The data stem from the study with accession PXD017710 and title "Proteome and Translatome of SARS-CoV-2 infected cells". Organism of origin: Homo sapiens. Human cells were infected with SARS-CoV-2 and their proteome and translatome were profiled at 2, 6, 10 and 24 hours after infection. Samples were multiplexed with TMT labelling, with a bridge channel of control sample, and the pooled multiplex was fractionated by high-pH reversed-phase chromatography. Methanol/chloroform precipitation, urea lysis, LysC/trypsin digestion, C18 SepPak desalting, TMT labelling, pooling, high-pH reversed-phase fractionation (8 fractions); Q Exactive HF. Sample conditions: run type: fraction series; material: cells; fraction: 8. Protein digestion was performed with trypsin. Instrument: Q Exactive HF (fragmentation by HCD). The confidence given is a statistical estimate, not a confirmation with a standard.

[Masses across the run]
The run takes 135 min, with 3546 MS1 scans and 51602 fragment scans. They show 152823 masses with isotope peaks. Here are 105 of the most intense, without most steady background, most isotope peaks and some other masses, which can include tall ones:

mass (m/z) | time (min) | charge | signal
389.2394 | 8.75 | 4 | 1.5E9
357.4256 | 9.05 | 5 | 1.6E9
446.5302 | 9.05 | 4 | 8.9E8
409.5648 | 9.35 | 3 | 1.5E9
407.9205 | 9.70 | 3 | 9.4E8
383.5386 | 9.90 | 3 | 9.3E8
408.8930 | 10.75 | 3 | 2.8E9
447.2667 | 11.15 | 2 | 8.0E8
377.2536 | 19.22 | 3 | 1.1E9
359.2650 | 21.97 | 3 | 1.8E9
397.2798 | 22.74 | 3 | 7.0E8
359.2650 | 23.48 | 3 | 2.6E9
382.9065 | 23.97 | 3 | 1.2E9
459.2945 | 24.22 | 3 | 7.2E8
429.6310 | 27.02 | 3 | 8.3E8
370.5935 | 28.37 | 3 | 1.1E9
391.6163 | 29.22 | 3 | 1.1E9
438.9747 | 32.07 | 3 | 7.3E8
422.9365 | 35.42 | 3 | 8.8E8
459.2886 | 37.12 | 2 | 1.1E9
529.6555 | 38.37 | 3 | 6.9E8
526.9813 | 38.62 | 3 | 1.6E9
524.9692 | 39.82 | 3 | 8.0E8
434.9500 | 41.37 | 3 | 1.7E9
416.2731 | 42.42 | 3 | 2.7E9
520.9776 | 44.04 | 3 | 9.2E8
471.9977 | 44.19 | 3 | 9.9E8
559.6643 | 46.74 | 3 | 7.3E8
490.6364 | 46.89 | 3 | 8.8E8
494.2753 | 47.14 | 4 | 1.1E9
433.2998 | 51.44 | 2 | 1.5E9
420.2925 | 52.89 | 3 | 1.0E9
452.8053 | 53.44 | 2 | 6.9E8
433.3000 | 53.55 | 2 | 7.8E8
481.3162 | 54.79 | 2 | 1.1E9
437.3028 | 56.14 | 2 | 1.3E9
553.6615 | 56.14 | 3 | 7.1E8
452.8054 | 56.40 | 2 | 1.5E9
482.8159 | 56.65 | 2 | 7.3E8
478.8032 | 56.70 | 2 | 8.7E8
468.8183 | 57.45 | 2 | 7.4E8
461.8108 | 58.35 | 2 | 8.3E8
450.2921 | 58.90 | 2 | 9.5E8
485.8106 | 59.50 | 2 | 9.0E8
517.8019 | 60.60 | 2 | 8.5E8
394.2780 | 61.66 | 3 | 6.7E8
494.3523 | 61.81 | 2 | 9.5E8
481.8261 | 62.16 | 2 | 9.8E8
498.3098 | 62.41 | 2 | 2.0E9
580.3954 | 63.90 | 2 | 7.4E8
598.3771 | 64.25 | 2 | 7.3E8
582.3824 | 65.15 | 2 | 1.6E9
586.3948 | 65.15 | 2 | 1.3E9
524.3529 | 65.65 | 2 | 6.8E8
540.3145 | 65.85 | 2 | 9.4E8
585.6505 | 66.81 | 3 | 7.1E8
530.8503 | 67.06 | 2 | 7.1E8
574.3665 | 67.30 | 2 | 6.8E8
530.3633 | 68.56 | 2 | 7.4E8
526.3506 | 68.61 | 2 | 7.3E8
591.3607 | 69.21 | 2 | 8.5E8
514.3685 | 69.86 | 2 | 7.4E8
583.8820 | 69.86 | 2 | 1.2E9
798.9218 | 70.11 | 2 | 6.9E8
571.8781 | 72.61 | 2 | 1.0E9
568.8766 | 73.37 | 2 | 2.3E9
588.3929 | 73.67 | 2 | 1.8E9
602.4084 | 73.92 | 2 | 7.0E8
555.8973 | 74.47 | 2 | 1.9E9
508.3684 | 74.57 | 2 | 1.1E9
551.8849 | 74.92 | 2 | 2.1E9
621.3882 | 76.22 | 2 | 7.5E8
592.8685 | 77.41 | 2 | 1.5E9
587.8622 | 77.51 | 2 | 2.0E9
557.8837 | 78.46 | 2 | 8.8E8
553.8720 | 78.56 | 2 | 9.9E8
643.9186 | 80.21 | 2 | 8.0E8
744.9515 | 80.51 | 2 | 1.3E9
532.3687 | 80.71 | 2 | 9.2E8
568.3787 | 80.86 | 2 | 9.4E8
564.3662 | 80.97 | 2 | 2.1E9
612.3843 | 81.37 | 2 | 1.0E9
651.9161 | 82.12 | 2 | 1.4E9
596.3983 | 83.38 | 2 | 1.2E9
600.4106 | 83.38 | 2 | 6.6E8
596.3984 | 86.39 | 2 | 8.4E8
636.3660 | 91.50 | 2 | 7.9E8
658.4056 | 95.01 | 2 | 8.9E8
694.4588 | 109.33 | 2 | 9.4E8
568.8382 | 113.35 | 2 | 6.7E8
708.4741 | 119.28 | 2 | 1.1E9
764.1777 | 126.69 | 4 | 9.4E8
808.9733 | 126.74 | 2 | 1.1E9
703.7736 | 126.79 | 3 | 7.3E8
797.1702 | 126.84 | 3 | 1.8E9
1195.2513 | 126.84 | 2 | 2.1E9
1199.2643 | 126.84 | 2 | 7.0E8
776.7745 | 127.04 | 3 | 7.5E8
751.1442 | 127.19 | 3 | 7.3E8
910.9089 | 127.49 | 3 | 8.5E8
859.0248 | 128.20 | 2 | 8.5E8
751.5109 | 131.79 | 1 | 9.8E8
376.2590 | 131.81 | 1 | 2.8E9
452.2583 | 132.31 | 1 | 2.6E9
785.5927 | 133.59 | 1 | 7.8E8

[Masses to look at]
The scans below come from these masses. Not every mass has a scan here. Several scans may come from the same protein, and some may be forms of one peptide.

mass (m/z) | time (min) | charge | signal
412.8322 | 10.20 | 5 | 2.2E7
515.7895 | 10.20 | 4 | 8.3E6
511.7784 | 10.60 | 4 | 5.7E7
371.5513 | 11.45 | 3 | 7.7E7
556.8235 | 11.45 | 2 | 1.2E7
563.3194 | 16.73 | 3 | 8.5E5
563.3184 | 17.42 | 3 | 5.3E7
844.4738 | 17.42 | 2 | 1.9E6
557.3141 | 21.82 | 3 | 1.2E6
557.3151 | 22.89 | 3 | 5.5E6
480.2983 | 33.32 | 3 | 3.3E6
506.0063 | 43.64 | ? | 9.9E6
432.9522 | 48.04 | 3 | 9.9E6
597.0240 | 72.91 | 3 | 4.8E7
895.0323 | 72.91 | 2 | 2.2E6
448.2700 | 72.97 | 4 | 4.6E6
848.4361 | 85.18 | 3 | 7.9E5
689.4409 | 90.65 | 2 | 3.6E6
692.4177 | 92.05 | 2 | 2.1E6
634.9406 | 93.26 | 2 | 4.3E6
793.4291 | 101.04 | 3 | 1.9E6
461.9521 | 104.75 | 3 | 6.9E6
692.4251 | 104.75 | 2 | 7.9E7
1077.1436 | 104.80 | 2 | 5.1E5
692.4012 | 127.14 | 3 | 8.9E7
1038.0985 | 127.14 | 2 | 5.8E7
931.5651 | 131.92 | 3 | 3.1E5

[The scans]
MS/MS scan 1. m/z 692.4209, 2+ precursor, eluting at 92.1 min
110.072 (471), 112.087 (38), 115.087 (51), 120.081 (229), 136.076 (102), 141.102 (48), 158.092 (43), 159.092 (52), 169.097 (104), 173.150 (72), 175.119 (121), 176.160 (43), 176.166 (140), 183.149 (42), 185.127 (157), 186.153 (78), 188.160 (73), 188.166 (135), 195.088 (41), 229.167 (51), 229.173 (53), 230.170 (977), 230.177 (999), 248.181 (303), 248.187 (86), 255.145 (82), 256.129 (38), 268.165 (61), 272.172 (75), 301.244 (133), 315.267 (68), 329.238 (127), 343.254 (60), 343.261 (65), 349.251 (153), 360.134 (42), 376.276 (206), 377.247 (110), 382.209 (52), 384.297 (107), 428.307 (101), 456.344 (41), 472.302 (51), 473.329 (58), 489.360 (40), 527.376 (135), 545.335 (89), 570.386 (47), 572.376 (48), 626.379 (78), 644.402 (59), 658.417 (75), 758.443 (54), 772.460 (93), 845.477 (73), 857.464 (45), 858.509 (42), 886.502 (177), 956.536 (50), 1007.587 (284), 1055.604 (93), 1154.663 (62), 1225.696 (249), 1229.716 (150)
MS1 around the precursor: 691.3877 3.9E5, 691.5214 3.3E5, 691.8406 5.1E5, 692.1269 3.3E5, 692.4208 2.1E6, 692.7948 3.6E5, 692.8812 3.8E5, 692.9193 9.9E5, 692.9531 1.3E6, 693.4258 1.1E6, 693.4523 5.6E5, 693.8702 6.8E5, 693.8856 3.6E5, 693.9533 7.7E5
Annotation: [(175.12, "y1"), (272.17, "y2"), (857.46, "y7"), (956.54, "y8"), (1055.60, "y9"), (329.24, "b1"), (428.31, "b2"), (527.38, "b3"), (658.42, "b4"), (772.46, "b5"), (886.50, "b6"), (158.09, "y1-NH3"), (255.15, "y2-NH3"), (301.24, "a1"), (858.51, "a6"), (112.09, "immonium R-NH3"), (230.17, "whole tag")]
Best match: (tmt)-VVVMNNILPR [0.99]
From: Phosphatidylinositol 4-phosphate 5-kinase type-1 gamma (PIP5K1C, O60331)

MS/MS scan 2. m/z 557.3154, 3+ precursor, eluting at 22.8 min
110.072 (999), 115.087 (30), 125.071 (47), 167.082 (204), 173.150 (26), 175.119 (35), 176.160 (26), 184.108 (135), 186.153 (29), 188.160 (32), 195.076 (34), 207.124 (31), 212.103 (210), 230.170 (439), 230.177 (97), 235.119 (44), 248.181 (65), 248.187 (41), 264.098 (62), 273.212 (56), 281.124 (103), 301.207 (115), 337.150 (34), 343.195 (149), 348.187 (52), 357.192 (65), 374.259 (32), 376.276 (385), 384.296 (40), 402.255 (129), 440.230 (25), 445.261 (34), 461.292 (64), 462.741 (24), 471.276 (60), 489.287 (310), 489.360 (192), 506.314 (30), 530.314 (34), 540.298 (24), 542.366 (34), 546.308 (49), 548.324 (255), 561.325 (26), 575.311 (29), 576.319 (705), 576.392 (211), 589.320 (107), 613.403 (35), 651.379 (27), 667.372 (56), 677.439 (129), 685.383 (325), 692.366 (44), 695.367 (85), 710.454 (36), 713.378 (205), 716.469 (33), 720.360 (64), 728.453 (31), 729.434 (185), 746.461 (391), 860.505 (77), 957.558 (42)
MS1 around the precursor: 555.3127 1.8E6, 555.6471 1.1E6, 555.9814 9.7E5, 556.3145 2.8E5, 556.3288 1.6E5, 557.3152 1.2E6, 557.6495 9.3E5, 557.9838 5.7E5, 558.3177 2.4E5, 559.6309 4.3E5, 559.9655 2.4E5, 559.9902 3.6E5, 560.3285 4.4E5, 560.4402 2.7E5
Annotation: [(376.28, "y1"), (489.36, "y2"), (576.39, "y3"), (677.44, "y4"), (746.46, "y5"), (860.51, "y6"), (957.56, "y7"), (301.21, "b1"), (402.26, "b2"), (489.29, "b3"), (576.32, "b4"), (713.38, "b5"), (357.19, "b5²⁺"), (462.74, "b7²⁺"), (728.45, "y5-H2O"), (729.43, "y5-NH3"), (471.28, "b3-H2O"), (695.37, "b5-H2O"), (348.19, "b5-H2O²⁺"), (273.21, "a1"), (374.26, "a2"), (461.29, "a3"), (548.32, "a4"), (685.38, "a5"), (184.11, "PN-CO internal"), (207.12, "HP-CO internal"), (212.10, "PN internal"), (235.12, "HP internal"), (281.12, "PNS(-h2o) internal"), (110.07, "immonium H"), (230.17, "whole tag")]
Best match: (tmt)-ATSSHPNS(-h2o)TSLK(tmt) [0.90]
From: E3 ubiquitin/ISG15 ligase TRIM25 (TRIM25, Q14258)

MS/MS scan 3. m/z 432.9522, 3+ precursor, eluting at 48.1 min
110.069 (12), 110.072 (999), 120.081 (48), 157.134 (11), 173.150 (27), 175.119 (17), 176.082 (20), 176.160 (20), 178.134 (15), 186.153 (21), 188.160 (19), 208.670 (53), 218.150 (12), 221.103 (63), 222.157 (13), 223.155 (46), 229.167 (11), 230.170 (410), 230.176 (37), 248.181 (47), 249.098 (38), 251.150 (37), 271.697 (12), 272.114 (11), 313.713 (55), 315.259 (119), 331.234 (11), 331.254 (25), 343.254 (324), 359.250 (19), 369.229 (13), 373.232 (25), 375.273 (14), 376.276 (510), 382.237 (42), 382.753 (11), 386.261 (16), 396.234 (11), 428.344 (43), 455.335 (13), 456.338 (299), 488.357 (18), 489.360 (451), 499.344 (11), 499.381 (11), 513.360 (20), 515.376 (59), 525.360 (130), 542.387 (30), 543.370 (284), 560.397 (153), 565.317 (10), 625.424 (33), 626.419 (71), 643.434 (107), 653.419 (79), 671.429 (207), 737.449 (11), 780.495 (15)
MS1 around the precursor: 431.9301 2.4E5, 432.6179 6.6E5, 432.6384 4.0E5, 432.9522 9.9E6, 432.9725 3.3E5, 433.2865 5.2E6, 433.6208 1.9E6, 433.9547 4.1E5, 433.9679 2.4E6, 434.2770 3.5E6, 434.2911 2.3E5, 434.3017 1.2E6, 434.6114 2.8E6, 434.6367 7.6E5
Annotation: [(376.28, "y1"), (489.36, "y2"), (626.42, "y3"), (313.71, "y3²⁺"), (343.25, "b1"), (456.34, "b2"), (543.37, "b3"), (671.43, "b4"), (359.25, "y1-NH3"), (737.45, "y4-NH3"), (369.23, "y4-NH3²⁺"), (525.36, "b3-H2O"), (653.42, "b4-H2O"), (396.23, "b5-NH3²⁺"), (315.26, "a1"), (428.34, "a2"), (515.38, "a3"), (643.43, "a4"), (223.16, "HL-CO internal"), (251.15, "HL internal"), (110.07, "immonium H"), (230.17, "whole tag")]
Best match: (tmt)-LLSQHLK(tmt) [0.90]
From: DENN domain-containing protein 5B (DENND5B, Q6ZUT9) (or a close relative)

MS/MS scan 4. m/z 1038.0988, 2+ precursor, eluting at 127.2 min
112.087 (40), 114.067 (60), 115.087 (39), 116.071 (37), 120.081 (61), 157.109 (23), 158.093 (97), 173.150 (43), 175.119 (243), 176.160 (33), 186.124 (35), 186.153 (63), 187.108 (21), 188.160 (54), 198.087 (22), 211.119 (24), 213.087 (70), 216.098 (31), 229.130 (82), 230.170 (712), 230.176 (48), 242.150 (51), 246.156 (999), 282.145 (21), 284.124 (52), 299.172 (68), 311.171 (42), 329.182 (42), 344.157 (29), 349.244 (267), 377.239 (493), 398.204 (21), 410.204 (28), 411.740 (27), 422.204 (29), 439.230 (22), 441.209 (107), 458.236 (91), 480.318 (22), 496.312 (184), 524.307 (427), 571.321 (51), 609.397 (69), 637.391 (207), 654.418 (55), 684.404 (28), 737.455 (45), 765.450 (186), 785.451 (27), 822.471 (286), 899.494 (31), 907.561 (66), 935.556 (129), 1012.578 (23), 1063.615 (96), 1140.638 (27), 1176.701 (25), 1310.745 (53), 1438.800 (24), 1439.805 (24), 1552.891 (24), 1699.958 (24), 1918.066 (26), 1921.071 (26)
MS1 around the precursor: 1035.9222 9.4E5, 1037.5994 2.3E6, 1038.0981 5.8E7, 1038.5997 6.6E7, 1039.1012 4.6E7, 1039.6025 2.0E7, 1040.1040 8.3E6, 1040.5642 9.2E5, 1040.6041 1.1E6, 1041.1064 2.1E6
Annotation: [(175.12, "y1"), (246.16, "y2"), (458.24, "y4"), (571.32, "y5"), (684.40, "y6"), (785.45, "y7"), (899.49, "y8"), (1012.58, "y9"), (1140.64, "y10"), (1310.75, "y12"), (1438.80, "y13"), (377.24, "b1"), (524.31, "b2"), (637.39, "b3"), (765.45, "b4"), (822.47, "b5"), (935.56, "b6"), (1063.62, "b7"), (1176.70, "b8"), (157.11, "y1-H2O"), (158.09, "y1-NH3"), (229.13, "y2-NH3"), (344.16, "y3-NH3"), (441.21, "y4-NH3"), (349.24, "a1"), (496.31, "a2"), (609.40, "a3"), (737.46, "a4"), (907.56, "a6"), (198.09, "NT-H2O internal"), (213.09, "PD internal"), (216.10, "NT internal"), (242.15, "LQ internal"), (284.12, "PDA internal"), (299.17, "LQG internal"), (311.17, "LNT-H2O internal"), (329.18, "LNT internal"), (112.09, "immonium R-NH3"), (120.08, "immonium F"), (230.17, "whole tag"), (1439.81, "y13 13C")]
Best match: (tmt)-FFLQGIQLNTILPDAR [0.99]
From: Lysosome-associated membrane glycoprotein 1 (LAMP1, P11279)

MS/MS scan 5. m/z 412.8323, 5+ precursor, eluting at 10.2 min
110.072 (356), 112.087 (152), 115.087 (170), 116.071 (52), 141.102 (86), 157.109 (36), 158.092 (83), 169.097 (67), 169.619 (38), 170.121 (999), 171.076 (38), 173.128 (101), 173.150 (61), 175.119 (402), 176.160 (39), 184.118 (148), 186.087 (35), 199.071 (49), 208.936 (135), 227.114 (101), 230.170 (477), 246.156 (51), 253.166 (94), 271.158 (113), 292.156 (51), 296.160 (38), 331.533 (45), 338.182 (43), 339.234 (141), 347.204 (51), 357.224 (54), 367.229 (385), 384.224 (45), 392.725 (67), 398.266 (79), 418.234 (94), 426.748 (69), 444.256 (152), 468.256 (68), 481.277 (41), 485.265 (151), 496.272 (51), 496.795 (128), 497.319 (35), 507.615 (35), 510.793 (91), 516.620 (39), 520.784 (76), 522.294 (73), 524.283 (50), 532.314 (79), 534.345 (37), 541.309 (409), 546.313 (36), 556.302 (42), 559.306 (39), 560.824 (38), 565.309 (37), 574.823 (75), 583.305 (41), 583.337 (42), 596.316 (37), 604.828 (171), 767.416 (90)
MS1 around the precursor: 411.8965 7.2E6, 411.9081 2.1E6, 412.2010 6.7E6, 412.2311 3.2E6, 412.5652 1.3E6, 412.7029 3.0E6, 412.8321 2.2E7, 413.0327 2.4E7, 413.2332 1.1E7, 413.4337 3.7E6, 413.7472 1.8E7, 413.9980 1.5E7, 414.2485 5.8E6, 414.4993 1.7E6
Annotation: [(175.12, "y1"), (246.16, "y2"), (347.20, "y3"), (444.26, "y4"), (541.31, "y5"), (271.16, "y5²⁺"), (392.73, "y7²⁺"), (485.27, "y9²⁺"), (520.78, "y10²⁺"), (556.30, "y11²⁺"), (604.83, "y12²⁺"), (522.29, "y15³⁺"), (565.31, "y16³⁺"), (367.23, "b1"), (184.12, "b1²⁺"), (496.27, "b2"), (583.31, "b3"), (292.16, "b3²⁺"), (426.75, "b5²⁺"), (510.79, "b7²⁺"), (546.31, "b8²⁺"), (574.82, "b9²⁺"), (157.11, "y1-H2O"), (158.09, "y1-NH3"), (524.28, "y5-NH3"), (767.42, "y7-NH3"), (596.32, "y12-NH3²⁺"), (418.23, "b5-NH3²⁺"), (339.23, "a1"), (141.10, "PA-CO internal"), (169.10, "PA internal"), (186.09, "GQ internal"), (296.16, "PPT internal"), (357.22, "SLR internal"), (110.07, "immonium H"), (112.09, "immonium R-NH3"), (230.17, "whole tag")]
Best match: (tmt)-HESLRPAAGQSRPPTAR [0.99]
From: DCC-interacting protein 13-alpha (APPL1, Q9UKG1)

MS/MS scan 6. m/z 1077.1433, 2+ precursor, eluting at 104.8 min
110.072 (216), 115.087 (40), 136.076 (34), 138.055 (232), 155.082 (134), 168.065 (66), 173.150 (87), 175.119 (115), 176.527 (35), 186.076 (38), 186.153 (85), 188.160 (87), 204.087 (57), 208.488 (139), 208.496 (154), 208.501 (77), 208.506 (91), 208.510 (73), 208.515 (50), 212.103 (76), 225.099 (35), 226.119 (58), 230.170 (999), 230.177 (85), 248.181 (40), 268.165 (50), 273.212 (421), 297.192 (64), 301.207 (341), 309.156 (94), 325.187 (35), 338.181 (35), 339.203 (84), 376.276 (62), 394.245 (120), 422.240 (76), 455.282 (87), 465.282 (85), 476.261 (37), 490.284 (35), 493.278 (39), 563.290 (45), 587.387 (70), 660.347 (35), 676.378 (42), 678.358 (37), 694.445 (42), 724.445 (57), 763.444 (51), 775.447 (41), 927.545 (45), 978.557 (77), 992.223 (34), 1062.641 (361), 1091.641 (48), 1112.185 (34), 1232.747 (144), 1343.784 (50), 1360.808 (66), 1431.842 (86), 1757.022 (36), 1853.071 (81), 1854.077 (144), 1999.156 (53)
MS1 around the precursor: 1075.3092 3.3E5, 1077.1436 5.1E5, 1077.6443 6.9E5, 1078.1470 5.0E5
Annotation: [(175.12, "y1"), (587.39, "y5"), (724.45, "y6"), (1062.64, "y9"), (1232.75, "y11"), (1360.81, "y12"), (1431.84, "y13"), (1853.07, "y18"), (301.21, "b1"), (455.28, "b3"), (978.56, "b9"), (1091.64, "b10"), (1343.78, "y12-NH3"), (273.21, "a1"), (212.10, "GPG internal"), (268.17, "PGL internal"), (309.16, "PGPG internal"), (325.19, "GPGL internal"), (338.18, "LHS internal"), (339.20, "LPQ internal"), (422.24, "PGPGL internal"), (476.26, "PQLH internal"), (493.28, "PGPGLA internal"), (563.29, "PQLHS internal"), (676.38, "PQLHSL internal"), (110.07, "immonium H"), (230.17, "whole tag"), (1854.08, "y18 13C")]
Best match: (tmt)-APGPGLAQGLPQLHSLVLR [0.99]
From: Leucine-rich repeat-containing protein 47 (LRRC47, Q8N1G4)

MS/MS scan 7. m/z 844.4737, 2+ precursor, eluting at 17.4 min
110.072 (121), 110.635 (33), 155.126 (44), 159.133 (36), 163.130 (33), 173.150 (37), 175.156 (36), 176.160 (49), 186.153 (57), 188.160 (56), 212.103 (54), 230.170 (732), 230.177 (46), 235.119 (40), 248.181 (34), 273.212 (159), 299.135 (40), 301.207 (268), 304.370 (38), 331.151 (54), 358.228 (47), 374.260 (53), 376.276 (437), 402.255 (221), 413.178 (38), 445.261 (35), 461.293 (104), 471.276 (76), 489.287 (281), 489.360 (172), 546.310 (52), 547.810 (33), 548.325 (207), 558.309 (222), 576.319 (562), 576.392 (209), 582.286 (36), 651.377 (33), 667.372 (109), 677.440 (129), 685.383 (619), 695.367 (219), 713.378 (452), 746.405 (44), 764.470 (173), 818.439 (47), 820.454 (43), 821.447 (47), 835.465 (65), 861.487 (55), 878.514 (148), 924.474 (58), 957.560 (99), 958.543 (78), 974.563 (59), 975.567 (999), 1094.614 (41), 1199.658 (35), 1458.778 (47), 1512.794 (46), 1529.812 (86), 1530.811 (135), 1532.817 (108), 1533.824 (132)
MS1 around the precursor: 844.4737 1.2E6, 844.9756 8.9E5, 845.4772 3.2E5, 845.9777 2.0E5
Relative to scan 2, the neutral mass is about 18.01 Da heavier. Recurring here: scan 2's b2, b3, b4, b5, y1, y2, y3 and y4. Moved by the same mass: scan 2's y5 to 764.47, y6 to 878.51, y7 to 975.57.
Annotation: [(376.28, "y1"), (489.36, "y2"), (576.39, "y3"), (677.44, "y4"), (764.47, "y5"), (878.51, "y6"), (975.57, "y7"), (1199.66, "y9"), (301.21, "b1"), (402.26, "b2"), (489.29, "b3"), (576.32, "b4"), (713.38, "b5"), (924.47, "b7"), (861.49, "y6-NH3"), (957.56, "y7-H2O"), (958.54, "y7-NH3"), (1094.61, "y8-H2O"), (547.81, "y8-H2O²⁺"), (471.28, "b3-H2O"), (558.31, "b4-H2O"), (695.37, "b5-H2O"), (273.21, "a1"), (374.26, "a2"), (461.29, "a3"), (548.33, "a4"), (685.38, "a5"), (835.47, "precursor-H2O²⁺"), (212.10, "PN internal"), (235.12, "HP internal"), (299.14, "PNS internal"), (413.18, "TSSH internal"), (110.07, "immonium H"), (230.17, "whole tag")]
Best match: (tmt)-ATSSHPNSTSLK(tmt) [0.99]
From: E3 ubiquitin/ISG15 ligase TRIM25 (TRIM25, Q14258)

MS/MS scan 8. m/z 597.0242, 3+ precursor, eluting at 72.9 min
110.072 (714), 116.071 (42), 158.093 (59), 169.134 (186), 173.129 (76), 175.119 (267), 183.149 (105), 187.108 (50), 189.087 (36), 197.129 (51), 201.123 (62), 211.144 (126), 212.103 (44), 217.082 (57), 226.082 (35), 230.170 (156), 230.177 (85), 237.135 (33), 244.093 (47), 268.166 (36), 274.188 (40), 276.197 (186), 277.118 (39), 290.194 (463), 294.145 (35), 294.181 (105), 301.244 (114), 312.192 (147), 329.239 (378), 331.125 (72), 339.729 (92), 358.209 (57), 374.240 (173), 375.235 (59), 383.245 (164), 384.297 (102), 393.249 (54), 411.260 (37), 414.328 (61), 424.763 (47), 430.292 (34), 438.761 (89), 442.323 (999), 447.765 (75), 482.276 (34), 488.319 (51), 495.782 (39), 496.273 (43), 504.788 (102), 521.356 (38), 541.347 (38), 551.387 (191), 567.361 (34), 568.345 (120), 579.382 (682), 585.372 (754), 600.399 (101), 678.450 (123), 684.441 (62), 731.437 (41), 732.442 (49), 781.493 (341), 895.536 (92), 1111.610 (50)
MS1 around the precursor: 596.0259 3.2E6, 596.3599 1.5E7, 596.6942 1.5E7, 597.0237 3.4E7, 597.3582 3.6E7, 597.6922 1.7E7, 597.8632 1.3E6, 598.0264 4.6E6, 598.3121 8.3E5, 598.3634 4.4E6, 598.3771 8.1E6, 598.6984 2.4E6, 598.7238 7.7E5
Annotation: [(175.12, "y1"), (274.19, "y2"), (375.24, "y3"), (488.32, "y4"), (585.37, "y5"), (684.44, "y6"), (781.49, "y7"), (895.54, "y8"), (1111.61, "y10"), (329.24, "b1"), (442.32, "b2"), (579.38, "b3"), (290.19, "b3²⁺"), (678.45, "b4"), (339.73, "b4²⁺"), (383.25, "b5²⁺"), (447.77, "b6²⁺"), (504.79, "b7²⁺"), (158.09, "y1-NH3"), (358.21, "y3-NH3"), (567.36, "y5-H2O"), (568.35, "y5-NH3"), (374.24, "b5-H2O²⁺"), (438.76, "b6-H2O²⁺"), (495.78, "b7-H2O²⁺"), (496.27, "b7-NH3²⁺"), (301.24, "a1"), (414.33, "a2"), (551.39, "a3"), (169.13, "PV-CO internal"), (173.13, "TV-CO internal"), (183.15, "PL-CO internal"), (187.11, "VS internal"), (189.09, "SE-CO internal"), (197.13, "PV internal"), (201.12, "TV internal"), (211.14, "PL internal"), (212.10, "NP internal"), (217.08, "SE internal"), (226.08, "EN-H2O internal"), (237.14, "HV internal"), (244.09, "EN internal"), (294.18, "PVP internal"), (312.19, "PLT internal"), (331.13, "SEN internal"), (411.26, "VPLT internal"), (110.07, "immonium H"), (230.17, "whole tag")]
Best match: (tmt)-VLHVSENPVPLTVR [0.99]
From: Leucine-rich repeat-containing protein 47 (LRRC47, Q8N1G4)

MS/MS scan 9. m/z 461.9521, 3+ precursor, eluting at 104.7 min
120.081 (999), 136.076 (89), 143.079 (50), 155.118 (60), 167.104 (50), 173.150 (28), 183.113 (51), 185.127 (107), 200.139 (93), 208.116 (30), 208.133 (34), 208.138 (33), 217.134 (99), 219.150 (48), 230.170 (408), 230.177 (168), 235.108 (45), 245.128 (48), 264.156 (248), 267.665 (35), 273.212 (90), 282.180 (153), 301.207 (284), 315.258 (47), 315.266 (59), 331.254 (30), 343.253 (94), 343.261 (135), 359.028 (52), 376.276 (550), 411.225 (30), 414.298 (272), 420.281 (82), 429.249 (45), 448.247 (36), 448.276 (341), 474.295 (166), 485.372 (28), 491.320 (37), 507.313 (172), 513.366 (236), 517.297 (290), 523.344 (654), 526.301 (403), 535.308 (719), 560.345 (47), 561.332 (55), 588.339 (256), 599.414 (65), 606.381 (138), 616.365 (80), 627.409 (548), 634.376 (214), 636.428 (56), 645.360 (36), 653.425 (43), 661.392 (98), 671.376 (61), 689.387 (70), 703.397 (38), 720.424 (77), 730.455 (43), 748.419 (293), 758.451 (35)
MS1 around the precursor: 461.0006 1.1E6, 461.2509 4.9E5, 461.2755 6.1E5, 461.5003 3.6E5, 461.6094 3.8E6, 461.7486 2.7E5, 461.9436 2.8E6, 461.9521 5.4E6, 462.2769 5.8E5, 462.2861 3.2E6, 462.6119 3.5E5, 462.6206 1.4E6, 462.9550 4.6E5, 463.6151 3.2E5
Annotation: [(376.28, "y1"), (523.34, "y2"), (636.43, "y3"), (301.21, "b1"), (448.28, "b2"), (535.31, "b3"), (634.38, "b4"), (748.42, "b5"), (517.30, "b3-H2O"), (616.37, "b4-H2O"), (273.21, "a1"), (420.28, "a2"), (507.31, "a3"), (606.38, "a4"), (720.42, "a5"), (235.11, "FS internal"), (120.08, "immonium F"), (230.17, "whole tag")]
Best match: (tmt)-AFSVNIFK(tmt) [0.99]
From: Lysosome-associated membrane glycoprotein 1 (LAMP1, P11279)

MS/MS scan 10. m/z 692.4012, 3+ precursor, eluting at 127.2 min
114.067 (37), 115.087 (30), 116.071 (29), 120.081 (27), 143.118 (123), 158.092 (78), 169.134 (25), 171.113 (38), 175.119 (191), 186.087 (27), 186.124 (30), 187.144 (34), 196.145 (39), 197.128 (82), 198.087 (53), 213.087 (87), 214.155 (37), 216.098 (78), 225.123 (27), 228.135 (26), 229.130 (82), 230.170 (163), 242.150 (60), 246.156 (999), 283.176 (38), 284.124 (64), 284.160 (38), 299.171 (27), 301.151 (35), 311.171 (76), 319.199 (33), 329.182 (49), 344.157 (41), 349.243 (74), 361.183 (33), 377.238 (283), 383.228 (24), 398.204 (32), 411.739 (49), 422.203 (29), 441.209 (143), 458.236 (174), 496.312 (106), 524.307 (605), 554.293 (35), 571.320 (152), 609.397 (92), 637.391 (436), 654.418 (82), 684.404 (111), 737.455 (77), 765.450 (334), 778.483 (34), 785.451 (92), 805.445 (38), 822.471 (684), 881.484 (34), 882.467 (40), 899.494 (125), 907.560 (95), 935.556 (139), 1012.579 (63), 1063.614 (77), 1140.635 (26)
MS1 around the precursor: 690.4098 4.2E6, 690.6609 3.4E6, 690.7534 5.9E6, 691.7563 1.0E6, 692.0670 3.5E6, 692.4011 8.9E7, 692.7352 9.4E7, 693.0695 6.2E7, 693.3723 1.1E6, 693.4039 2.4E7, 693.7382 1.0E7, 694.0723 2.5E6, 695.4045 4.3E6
Same neutral mass as scan 4, at another charge and at about the same time. Shared peaks include that scan's y2, y4, y5, y6, y7, y8, y9 and y10.
Annotation: [(175.12, "y1"), (246.16, "y2"), (361.18, "y3"), (458.24, "y4"), (571.32, "y5"), (684.40, "y6"), (785.45, "y7"), (899.49, "y8"), (1012.58, "y9"), (1140.64, "y10"), (377.24, "b1"), (524.31, "b2"), (637.39, "b3"), (765.45, "b4"), (822.47, "b5"), (935.56, "b6"), (1063.61, "b7"), (158.09, "y1-NH3"), (229.13, "y2-NH3"), (344.16, "y3-NH3"), (441.21, "y4-NH3"), (554.29, "y5-NH3"), (881.48, "y8-H2O"), (882.47, "y8-NH3"), (805.45, "b5-NH3"), (349.24, "a1"), (496.31, "a2"), (609.40, "a3"), (737.46, "a4"), (907.56, "a6"), (143.12, "GI-CO internal"), (171.11, "GI internal"), (186.09, "QG internal"), (198.09, "NT-H2O internal"), (213.09, "PD internal"), (214.16, "LQ-CO internal"), (216.10, "NT internal"), (228.14, "LN internal"), (242.15, "LQ internal"), (284.12, "PDA internal"), (299.17, "LQG internal"), (311.17, "LNT-H2O internal"), (329.18, "LNT internal"), (120.08, "immonium F"), (230.17, "whole tag")]
Best match: (tmt)-FFLQGIQLNTILPDAR [0.99]
From: Lysosome-associated membrane glycoprotein 1 (LAMP1, P11279)

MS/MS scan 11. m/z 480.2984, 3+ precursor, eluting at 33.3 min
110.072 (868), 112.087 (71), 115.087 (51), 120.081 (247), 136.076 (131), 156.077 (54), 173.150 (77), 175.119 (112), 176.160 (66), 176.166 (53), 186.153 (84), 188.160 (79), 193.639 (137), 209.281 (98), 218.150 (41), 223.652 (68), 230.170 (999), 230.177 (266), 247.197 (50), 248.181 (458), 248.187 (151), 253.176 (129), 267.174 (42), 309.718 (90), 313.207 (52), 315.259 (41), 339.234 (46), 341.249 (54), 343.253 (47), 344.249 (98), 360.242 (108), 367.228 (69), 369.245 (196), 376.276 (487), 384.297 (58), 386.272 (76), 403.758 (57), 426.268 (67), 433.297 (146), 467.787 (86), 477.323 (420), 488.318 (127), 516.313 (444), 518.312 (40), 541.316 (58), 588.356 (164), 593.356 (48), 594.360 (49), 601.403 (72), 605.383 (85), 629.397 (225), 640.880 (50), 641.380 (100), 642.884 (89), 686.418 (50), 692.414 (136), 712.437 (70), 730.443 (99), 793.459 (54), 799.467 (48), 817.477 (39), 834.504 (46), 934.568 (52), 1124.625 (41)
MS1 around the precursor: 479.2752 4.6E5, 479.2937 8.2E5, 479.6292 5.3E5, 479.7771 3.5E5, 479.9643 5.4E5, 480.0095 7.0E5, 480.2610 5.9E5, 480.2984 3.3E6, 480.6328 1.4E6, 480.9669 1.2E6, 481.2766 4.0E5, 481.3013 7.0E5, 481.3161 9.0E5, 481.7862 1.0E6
Annotation: [(376.28, "y1"), (477.32, "y2"), (605.38, "y3"), (692.41, "y4"), (793.46, "y5"), (386.27, "b1"), (193.64, "b1²⁺"), (267.17, "b2²⁺"), (834.50, "b5"), (588.36, "y3-NH3"), (516.31, "b2-NH3"), (629.40, "b3-NH3"), (730.44, "b4-NH3"), (817.48, "b5-NH3"), (112.09, "immonium R-NH3"), (120.08, "immonium F"), (230.17, "whole tag")]
Best match: (tmt)-RFLTSQTK(tmt) [0.99]
From: Leucine-rich repeat-containing protein 47 (LRRC47, Q8N1G4)

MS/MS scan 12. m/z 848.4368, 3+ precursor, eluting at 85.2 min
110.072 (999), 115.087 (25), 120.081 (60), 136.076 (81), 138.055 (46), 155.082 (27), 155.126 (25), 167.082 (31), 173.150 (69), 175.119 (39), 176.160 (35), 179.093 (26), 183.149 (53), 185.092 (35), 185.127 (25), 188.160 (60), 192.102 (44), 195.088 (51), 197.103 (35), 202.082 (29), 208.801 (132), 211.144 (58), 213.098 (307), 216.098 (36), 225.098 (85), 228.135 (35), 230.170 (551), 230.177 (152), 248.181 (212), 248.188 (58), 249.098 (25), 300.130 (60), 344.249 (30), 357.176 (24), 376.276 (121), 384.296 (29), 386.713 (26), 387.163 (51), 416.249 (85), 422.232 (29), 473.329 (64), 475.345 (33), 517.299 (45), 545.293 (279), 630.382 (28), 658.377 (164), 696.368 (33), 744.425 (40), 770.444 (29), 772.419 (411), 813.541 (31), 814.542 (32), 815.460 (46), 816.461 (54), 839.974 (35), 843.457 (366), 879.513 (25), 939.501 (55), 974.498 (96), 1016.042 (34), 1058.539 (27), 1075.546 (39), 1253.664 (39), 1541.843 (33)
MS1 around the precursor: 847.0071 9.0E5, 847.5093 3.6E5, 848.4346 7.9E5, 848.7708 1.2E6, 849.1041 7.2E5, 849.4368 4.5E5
Annotation: [(213.10, "y2"), (300.13, "y3"), (387.16, "y4"), (696.37, "y7"), (939.50, "y9"), (1253.66, "y12"), (416.25, "b1"), (545.29, "b2"), (658.38, "b3"), (772.42, "b4"), (843.46, "b5"), (974.50, "b6"), (1075.55, "b7"), (195.09, "y2-H2O"), (517.30, "a2"), (630.38, "a3"), (744.43, "a4"), (815.46, "a5"), (183.15, "PI-CO internal"), (197.10, "SH-CO internal"), (202.08, "NS internal"), (211.14, "PI internal"), (216.10, "TN internal"), (225.10, "SH internal"), (228.14, "LN internal"), (357.18, "ELN internal"), (110.07, "immonium H"), (230.17, "whole tag")]
Best match: (tmt)-WELNAMTTNSNISRPIVSSHG [0.99]
From: Kelch domain-containing protein 3 (KLHDC3, Q9BQ90)

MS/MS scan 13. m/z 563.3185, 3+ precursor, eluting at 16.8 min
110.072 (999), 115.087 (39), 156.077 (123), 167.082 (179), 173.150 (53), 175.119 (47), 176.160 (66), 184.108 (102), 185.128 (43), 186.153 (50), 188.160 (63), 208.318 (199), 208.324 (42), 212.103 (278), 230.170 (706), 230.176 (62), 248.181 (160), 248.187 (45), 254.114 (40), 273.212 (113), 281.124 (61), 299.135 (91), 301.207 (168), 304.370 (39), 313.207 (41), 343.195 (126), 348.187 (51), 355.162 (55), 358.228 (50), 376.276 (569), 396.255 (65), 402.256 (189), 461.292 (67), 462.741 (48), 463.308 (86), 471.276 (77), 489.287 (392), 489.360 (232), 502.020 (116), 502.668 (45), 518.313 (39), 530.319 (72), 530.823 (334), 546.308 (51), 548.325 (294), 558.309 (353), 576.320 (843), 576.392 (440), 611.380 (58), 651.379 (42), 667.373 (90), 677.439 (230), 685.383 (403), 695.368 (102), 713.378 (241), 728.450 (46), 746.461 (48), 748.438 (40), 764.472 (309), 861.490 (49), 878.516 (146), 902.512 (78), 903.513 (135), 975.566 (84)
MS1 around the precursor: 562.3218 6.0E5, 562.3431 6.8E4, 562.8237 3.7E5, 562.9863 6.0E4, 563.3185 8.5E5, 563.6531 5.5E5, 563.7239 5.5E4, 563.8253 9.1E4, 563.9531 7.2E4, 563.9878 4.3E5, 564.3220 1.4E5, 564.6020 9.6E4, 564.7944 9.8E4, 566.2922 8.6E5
Same neutral mass as scan 7, in a different charge state. Shared peaks include scan 7's b5, y1, y2, y3, y4, y5, y6 and y7.
Annotation: [(376.28, "y1"), (489.36, "y2"), (576.39, "y3"), (677.44, "y4"), (764.47, "y5"), (878.52, "y6"), (975.57, "y7"), (301.21, "b1"), (402.26, "b2"), (489.29, "b3"), (576.32, "b4"), (713.38, "b5"), (462.74, "b7²⁺"), (746.46, "y5-H2O"), (861.49, "y6-NH3"), (471.28, "b3-H2O"), (558.31, "b4-H2O"), (695.37, "b5-H2O"), (348.19, "b5-H2O²⁺"), (273.21, "a1"), (461.29, "a3"), (548.33, "a4"), (685.38, "a5"), (184.11, "PN-CO internal"), (212.10, "PN internal"), (281.12, "PNS-H2O internal"), (299.14, "PNS internal"), (110.07, "immonium H"), (230.17, "whole tag")]
Best match: (tmt)-ATSSHPNSTSLK(tmt) [0.99]
From: E3 ubiquitin/ISG15 ligase TRIM25 (TRIM25, Q14258)

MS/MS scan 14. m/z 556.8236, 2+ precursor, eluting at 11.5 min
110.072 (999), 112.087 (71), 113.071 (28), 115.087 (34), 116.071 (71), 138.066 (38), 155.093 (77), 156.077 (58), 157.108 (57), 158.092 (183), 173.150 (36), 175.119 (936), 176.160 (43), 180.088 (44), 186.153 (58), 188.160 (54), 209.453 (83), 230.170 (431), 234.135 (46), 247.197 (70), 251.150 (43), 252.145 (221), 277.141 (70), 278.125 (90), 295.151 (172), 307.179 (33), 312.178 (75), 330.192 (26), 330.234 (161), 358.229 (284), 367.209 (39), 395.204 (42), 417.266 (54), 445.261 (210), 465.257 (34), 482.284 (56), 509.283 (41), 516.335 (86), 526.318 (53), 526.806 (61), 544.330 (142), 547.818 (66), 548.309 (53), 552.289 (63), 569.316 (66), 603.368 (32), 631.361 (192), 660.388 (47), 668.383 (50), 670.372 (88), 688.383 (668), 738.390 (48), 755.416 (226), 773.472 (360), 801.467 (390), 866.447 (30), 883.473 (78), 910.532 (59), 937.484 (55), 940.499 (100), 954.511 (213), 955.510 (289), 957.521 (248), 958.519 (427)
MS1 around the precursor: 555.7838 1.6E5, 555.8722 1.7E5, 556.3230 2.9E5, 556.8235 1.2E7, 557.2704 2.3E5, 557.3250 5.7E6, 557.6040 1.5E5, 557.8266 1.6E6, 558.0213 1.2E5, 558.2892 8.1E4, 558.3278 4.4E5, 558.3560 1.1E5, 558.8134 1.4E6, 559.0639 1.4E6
Annotation: [(175.12, "y1"), (312.18, "y2"), (482.28, "y4"), (569.32, "y5"), (668.38, "y6"), (755.42, "y7"), (358.23, "b1"), (445.26, "b2"), (544.33, "b3"), (631.36, "b4"), (688.38, "b5"), (801.47, "b6"), (157.11, "y1-H2O"), (158.09, "y1-NH3"), (295.15, "y2-NH3"), (465.26, "y4-NH3"), (552.29, "y5-NH3"), (738.39, "y7-NH3"), (526.32, "b3-H2O"), (670.37, "b5-H2O"), (330.23, "a1"), (417.27, "a2"), (516.34, "a3"), (603.37, "a4"), (660.39, "a5"), (773.47, "a6"), (547.82, "precursor-H2O²⁺"), (548.31, "precursor-NH3²⁺"), (251.15, "LH internal"), (395.20, "SGLH internal"), (110.07, "immonium H"), (112.09, "immonium R-NH3"), (230.17, "whole tag")]
Best match: (tmt)-QSVSGLHR [0.99]
From: Leucine-rich repeat-containing protein 47 (LRRC47, Q8N1G4)

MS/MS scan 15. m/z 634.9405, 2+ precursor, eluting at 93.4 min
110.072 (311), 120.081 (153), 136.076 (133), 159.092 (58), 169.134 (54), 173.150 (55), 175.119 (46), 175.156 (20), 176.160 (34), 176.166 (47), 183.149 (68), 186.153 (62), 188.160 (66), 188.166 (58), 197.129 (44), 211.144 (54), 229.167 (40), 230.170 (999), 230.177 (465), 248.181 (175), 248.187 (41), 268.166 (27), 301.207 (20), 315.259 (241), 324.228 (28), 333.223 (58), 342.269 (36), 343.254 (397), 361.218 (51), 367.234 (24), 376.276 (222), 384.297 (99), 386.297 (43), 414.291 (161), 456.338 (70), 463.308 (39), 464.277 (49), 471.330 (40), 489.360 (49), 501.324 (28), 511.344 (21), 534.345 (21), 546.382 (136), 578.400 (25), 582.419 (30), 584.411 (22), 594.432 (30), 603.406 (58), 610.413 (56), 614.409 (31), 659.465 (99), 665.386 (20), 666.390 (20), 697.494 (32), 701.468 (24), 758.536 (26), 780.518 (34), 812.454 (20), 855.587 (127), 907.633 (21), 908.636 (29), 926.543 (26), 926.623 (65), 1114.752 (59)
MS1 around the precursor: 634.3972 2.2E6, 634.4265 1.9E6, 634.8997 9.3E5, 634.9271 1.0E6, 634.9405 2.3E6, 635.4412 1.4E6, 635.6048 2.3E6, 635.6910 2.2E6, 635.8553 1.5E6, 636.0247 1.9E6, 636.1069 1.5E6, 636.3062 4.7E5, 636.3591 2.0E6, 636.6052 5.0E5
Annotation: [(376.28, "y1"), (489.36, "y2"), (546.38, "y3"), (659.47, "y4"), (758.54, "y5"), (855.59, "y6"), (926.62, "y7"), (343.25, "b1"), (414.29, "b2"), (511.34, "b3"), (610.41, "b4"), (780.52, "b6"), (315.26, "a1"), (386.30, "a2"), (582.42, "a4"), (268.17, "APV internal"), (367.23, "PVIG internal"), (230.17, "whole tag")]
Best match: (tmt)-IAPVIGLK(tmt) [0.99]
From: Ribonuclease P protein subunit p38 (RPP38, P78345)
Probably mixed in: (tmt)-IIFMASK(tmt) (2+), giving b2 456.34, y2 463.31, y3 534.35, b3 603.41, y4 665.39, y5 812.45

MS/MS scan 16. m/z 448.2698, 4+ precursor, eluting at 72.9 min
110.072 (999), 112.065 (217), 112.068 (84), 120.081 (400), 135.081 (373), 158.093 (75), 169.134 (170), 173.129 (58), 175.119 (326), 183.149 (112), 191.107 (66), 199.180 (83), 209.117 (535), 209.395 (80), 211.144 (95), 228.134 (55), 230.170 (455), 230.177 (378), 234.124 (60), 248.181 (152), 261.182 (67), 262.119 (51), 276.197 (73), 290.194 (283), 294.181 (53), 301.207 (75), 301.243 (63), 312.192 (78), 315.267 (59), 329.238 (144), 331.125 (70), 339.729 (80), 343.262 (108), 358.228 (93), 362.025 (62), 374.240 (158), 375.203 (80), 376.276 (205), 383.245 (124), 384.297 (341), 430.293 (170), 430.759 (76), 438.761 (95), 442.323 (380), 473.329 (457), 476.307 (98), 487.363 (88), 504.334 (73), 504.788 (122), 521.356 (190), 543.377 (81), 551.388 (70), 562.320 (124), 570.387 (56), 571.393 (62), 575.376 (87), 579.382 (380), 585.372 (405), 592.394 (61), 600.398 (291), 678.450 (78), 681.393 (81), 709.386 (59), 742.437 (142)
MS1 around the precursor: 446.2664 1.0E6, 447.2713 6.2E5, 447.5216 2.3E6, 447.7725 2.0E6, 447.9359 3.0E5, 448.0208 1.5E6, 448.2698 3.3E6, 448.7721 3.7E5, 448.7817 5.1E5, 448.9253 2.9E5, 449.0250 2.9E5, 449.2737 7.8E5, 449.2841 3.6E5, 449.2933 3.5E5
Annotation: [(175.12, "y1"), (585.37, "y5"), (329.24, "b1"), (442.32, "b2"), (579.38, "b3"), (290.19, "b3²⁺"), (678.45, "b4"), (339.73, "b4²⁺"), (383.25, "b5²⁺"), (504.79, "b7²⁺"), (158.09, "y1-NH3"), (374.24, "b5-H2O²⁺"), (438.76, "b6-H2O²⁺"), (301.24, "a1"), (551.39, "a3"), (294.18, "PVP internal"), (312.19, "PLT internal"), (331.13, "SEN internal"), (110.07, "immonium H"), (230.17, "whole tag")]
Best match: (tmt)-VLHVSENPVPLTVR picked at isotope +1 [0.99]
From: Leucine-rich repeat-containing protein 47 (LRRC47, Q8N1G4)

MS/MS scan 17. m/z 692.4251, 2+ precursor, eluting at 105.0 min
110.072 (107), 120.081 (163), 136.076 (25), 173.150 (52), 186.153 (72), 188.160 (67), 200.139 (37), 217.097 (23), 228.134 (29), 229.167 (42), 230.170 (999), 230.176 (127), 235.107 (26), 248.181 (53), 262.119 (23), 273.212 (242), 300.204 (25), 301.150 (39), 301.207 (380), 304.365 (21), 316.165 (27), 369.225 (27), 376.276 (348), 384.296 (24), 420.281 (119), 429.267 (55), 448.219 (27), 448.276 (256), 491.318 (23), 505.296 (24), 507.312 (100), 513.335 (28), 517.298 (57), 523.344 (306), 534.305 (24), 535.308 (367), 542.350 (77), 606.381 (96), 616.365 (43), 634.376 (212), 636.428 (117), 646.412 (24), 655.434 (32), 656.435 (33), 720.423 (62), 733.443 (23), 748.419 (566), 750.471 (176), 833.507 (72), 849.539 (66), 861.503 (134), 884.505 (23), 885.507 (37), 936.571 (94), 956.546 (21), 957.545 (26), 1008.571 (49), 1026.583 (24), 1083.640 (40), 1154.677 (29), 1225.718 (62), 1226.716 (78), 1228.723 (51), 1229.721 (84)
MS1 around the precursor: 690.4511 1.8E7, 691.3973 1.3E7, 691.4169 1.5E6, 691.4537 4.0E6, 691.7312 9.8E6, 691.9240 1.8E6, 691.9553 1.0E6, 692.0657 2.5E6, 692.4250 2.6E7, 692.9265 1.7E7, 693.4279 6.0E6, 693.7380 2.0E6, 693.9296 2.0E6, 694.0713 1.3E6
The same neutral mass as scan 9, at another charge and at about the same time. Recurring here: that scan's b1, b2, b3, b4, b5, y1, y2 and y3.
Annotation: [(376.28, "y1"), (523.34, "y2"), (636.43, "y3"), (750.47, "y4"), (849.54, "y5"), (936.57, "y6"), (1083.64, "y7"), (301.21, "b1"), (448.28, "b2"), (535.31, "b3"), (634.38, "b4"), (748.42, "b5"), (861.50, "b6"), (1008.57, "b7"), (733.44, "y4-NH3"), (517.30, "b3-H2O"), (616.37, "b4-H2O"), (273.21, "a1"), (420.28, "a2"), (507.31, "a3"), (606.38, "a4"), (720.42, "a5"), (833.51, "a6"), (200.14, "NI-CO internal"), (217.10, "FS-H2O internal"), (228.13, "NI internal"), (235.11, "FS internal"), (301.15, "SVN internal"), (448.22, "FSVN internal"), (120.08, "immonium F"), (230.17, "whole tag")]
Best match: (tmt)-AFSVNIFK(tmt) [0.99]
From: Lysosome-associated membrane glycoprotein 1 (LAMP1, P11279)

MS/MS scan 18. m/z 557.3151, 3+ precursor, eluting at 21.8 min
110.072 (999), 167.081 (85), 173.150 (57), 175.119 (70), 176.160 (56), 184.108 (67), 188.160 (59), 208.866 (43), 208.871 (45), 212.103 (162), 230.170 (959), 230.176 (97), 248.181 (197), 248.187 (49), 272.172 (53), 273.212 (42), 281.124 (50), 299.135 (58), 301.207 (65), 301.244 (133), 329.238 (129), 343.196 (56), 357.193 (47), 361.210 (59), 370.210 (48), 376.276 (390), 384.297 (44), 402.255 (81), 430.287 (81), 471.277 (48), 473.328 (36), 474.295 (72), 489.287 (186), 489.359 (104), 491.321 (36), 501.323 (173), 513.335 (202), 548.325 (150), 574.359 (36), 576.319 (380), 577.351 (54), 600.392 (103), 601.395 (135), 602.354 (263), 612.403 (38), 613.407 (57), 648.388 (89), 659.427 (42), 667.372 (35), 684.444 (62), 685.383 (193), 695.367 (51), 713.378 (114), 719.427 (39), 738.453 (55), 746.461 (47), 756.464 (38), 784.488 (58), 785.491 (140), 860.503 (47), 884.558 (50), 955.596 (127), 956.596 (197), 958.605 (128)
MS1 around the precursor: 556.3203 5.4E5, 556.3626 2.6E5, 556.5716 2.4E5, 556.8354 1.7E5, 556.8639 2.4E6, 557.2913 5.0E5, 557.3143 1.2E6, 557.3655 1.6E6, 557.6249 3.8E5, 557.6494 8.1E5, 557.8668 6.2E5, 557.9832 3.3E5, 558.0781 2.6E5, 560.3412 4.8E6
Same precursor as scan 2. A modification may sit on another residue here, which would move the fragments between the two sites. Shared peaks include scan 2's b3, b4, b5, b5²⁺, y1, y2, y5 and y6.
Annotation: [(376.28, "y1"), (489.36, "y2"), (659.43, "y4"), (746.46, "y5"), (860.50, "y6"), (301.21, "b1"), (402.26, "b2"), (489.29, "b3"), (576.32, "b4"), (713.38, "b5"), (357.19, "b5²⁺"), (471.28, "b3-H2O"), (695.37, "b5-H2O"), (273.21, "a1"), (548.33, "a4"), (685.38, "a5"), (281.12, "PNS-H2O internal"), (299.14, "PNS internal"), (110.07, "immonium H"), (230.17, "whole tag")]
Best match: (tmt)-ATSSHPNSTS(-h2o)LK(tmt) [0.60]; or (tmt)-ATSSHPNST(-h2o)SLK(tmt) [0.20]; or (tmt)-ATSSHPNS(-h2o)TSLK(tmt) [0.10]
The peaks do not settle the modification site.
From: E3 ubiquitin/ISG15 ligase TRIM25 (TRIM25, Q14258)

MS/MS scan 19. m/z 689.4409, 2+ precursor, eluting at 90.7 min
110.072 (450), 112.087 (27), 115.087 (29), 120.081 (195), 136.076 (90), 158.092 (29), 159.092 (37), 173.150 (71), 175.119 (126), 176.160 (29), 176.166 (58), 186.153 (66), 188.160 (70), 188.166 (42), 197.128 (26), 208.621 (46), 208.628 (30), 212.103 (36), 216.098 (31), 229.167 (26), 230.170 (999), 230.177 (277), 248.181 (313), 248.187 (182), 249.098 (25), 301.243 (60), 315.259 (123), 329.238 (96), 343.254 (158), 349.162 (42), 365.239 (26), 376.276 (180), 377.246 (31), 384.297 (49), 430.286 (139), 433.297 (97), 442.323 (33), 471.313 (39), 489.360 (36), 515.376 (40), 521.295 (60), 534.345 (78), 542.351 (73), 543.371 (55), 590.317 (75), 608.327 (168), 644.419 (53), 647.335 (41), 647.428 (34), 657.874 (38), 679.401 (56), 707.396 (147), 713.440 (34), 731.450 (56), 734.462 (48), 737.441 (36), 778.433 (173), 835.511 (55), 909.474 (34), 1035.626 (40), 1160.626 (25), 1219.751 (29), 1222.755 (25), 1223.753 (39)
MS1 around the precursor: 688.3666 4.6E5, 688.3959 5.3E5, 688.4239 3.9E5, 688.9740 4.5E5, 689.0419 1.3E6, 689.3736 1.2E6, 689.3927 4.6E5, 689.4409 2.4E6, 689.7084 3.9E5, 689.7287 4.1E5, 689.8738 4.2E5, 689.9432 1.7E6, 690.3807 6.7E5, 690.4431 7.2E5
Annotation: [(376.28, "y1"), (433.30, "y2"), (534.35, "y3"), (647.43, "y4"), (734.46, "y5"), (835.51, "y6"), (1035.63, "y8"), (343.25, "b1"), (430.29, "b2"), (543.37, "b3"), (644.42, "b4"), (731.45, "b5"), (713.44, "b5-H2O"), (315.26, "a1"), (515.38, "a3"), (230.17, "whole tag")]
Best match: (tmt)-LSITSLTGK(tmt) [0.99]
From: DENN domain-containing protein 5B (DENND5B, Q6ZUT9)

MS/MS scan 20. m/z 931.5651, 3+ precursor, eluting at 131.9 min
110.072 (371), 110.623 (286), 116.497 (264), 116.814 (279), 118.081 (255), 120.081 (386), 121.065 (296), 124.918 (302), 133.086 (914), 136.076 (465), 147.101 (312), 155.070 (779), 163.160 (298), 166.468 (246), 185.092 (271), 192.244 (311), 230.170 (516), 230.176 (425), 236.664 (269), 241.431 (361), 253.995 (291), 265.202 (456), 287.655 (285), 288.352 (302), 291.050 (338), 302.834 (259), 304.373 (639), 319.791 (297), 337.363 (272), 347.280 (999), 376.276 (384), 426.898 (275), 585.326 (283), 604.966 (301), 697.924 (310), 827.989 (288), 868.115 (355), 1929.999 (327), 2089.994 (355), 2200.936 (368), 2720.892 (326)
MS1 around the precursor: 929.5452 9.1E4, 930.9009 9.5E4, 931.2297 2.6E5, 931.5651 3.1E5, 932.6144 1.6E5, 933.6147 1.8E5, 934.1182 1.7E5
Annotation: no assignments
Best match: unassigned

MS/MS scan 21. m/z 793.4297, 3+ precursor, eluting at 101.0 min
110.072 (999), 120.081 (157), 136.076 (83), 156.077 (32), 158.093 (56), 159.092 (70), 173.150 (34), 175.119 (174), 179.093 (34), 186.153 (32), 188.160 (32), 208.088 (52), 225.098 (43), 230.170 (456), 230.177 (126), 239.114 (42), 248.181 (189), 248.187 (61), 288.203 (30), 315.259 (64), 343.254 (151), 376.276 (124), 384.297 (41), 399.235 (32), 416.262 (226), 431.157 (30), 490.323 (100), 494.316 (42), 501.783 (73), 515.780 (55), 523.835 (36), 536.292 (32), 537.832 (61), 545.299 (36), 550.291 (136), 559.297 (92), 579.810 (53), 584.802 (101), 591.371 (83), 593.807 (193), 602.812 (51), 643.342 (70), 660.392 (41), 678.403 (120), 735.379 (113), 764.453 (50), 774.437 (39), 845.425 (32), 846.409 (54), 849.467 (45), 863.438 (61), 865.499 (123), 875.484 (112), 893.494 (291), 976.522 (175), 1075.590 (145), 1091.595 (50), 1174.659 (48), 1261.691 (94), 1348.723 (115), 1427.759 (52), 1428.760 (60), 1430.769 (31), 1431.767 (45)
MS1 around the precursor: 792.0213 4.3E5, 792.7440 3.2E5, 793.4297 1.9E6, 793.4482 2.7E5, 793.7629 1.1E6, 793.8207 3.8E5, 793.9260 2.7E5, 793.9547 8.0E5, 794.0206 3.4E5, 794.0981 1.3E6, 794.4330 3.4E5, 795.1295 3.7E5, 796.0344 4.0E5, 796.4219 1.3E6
Annotation: [(175.12, "y1"), (288.20, "y2"), (416.26, "y3"), (735.38, "y6"), (863.44, "y7"), (976.52, "y8"), (1075.59, "y9"), (1174.66, "y10"), (1261.69, "y11"), (1348.72, "y12"), (343.25, "b1"), (490.32, "b2"), (591.37, "b3"), (678.40, "b4"), (893.49, "b6"), (515.78, "b7²⁺"), (559.30, "b8²⁺"), (602.81, "b9²⁺"), (158.09, "y1-NH3"), (399.24, "y3-NH3"), (845.43, "y7-H2O"), (846.41, "y7-NH3"), (660.39, "b4-H2O"), (774.44, "b5-H2O"), (875.48, "b6-H2O"), (550.29, "b8-H2O²⁺"), (593.81, "b9-H2O²⁺"), (643.34, "b10-H2O²⁺"), (315.26, "a1"), (865.50, "a6"), (225.10, "HS internal"), (239.11, "TH internal"), (110.07, "immonium H"), (120.08, "immonium F"), (230.17, "whole tag")]
Best match: (tmt)-IFTSNTHSSVVLQGFDQLR [0.99]
From: Kelch-like protein 13 (KLHL13, Q9P2N7)

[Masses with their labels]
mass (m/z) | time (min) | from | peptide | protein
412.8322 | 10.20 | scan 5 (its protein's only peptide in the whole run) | (tmt)-HESLRPAAGQSRPPTAR | APPL1 (rests on one peptide)
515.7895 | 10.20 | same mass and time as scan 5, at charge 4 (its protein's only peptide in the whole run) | (tmt)-HESLRPAAGQSRPPTAR | APPL1 (rests on one peptide)
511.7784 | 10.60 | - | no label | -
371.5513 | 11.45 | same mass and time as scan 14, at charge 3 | (tmt)-QSVSGLHR | LRRC47
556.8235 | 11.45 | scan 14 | (tmt)-QSVSGLHR | LRRC47
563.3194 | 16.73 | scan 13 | (tmt)-ATSSHPNSTSLK(tmt) | TRIM25
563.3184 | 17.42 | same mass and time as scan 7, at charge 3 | (tmt)-ATSSHPNSTSLK(tmt) | TRIM25
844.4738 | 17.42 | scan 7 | (tmt)-ATSSHPNSTSLK(tmt) | TRIM25
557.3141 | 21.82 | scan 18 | (tmt)-ATSSHPNSTS(-h2o)LK(tmt) (site uncertain) | TRIM25
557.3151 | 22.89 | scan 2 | (tmt)-ATSSHPNS(-h2o)TSLK(tmt) | TRIM25
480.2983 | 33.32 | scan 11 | (tmt)-RFLTSQTK(tmt) | LRRC47
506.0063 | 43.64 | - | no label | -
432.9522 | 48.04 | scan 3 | (tmt)-LLSQHLK(tmt) | DENND5B (or a close relative)
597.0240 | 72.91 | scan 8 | (tmt)-VLHVSENPVPLTVR | LRRC47
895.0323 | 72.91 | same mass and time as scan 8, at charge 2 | (tmt)-VLHVSENPVPLTVR | LRRC47
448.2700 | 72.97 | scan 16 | (tmt)-VLHVSENPVPLTVR picked at isotope +1 | LRRC47
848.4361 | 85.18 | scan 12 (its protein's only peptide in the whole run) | (tmt)-WELNAMTTNSNISRPIVSSHG | KLHDC3 (rests on one peptide)
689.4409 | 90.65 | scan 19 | (tmt)-LSITSLTGK(tmt) | DENND5B
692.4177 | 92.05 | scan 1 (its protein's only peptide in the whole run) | (tmt)-VVVMNNILPR | PIP5K1C (rests on one peptide)
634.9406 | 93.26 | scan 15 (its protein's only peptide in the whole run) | (tmt)-IAPVIGLK(tmt) | RPP38 (rests on one peptide)
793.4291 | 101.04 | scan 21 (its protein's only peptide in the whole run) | (tmt)-IFTSNTHSSVVLQGFDQLR | KLHL13 (rests on one peptide)
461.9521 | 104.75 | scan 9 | (tmt)-AFSVNIFK(tmt) | LAMP1
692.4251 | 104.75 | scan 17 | (tmt)-AFSVNIFK(tmt) | LAMP1
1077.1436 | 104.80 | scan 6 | (tmt)-APGPGLAQGLPQLHSLVLR | LRRC47
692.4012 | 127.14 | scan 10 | (tmt)-FFLQGIQLNTILPDAR | LAMP1
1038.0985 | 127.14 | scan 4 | (tmt)-FFLQGIQLNTILPDAR | LAMP1
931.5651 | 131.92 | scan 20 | no label | -

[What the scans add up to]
- Scans 3 and 19: 2 peptides of DENN domain-containing protein 5B (DENND5B, Q6ZUT9). These scans cover residues 878-884 and 1075-1083 of its 1274 residues. 1 of the peptides could also come from a close relative.
- Scans 4, 9, 10 and 17: 2 peptides of Lysosome-associated membrane glycoprotein 1 (LAMP1, P11279). These scans cover residues 299-314 and 349-356 of its 417 residues.
- Scans 6, 8, 11, 14 and 16: 4 peptides of Leucine-rich repeat-containing protein 47 (LRRC47, Q8N1G4). These scans cover residues 65-83, 311-324, 354-361 and 430-437 of its 583 residues.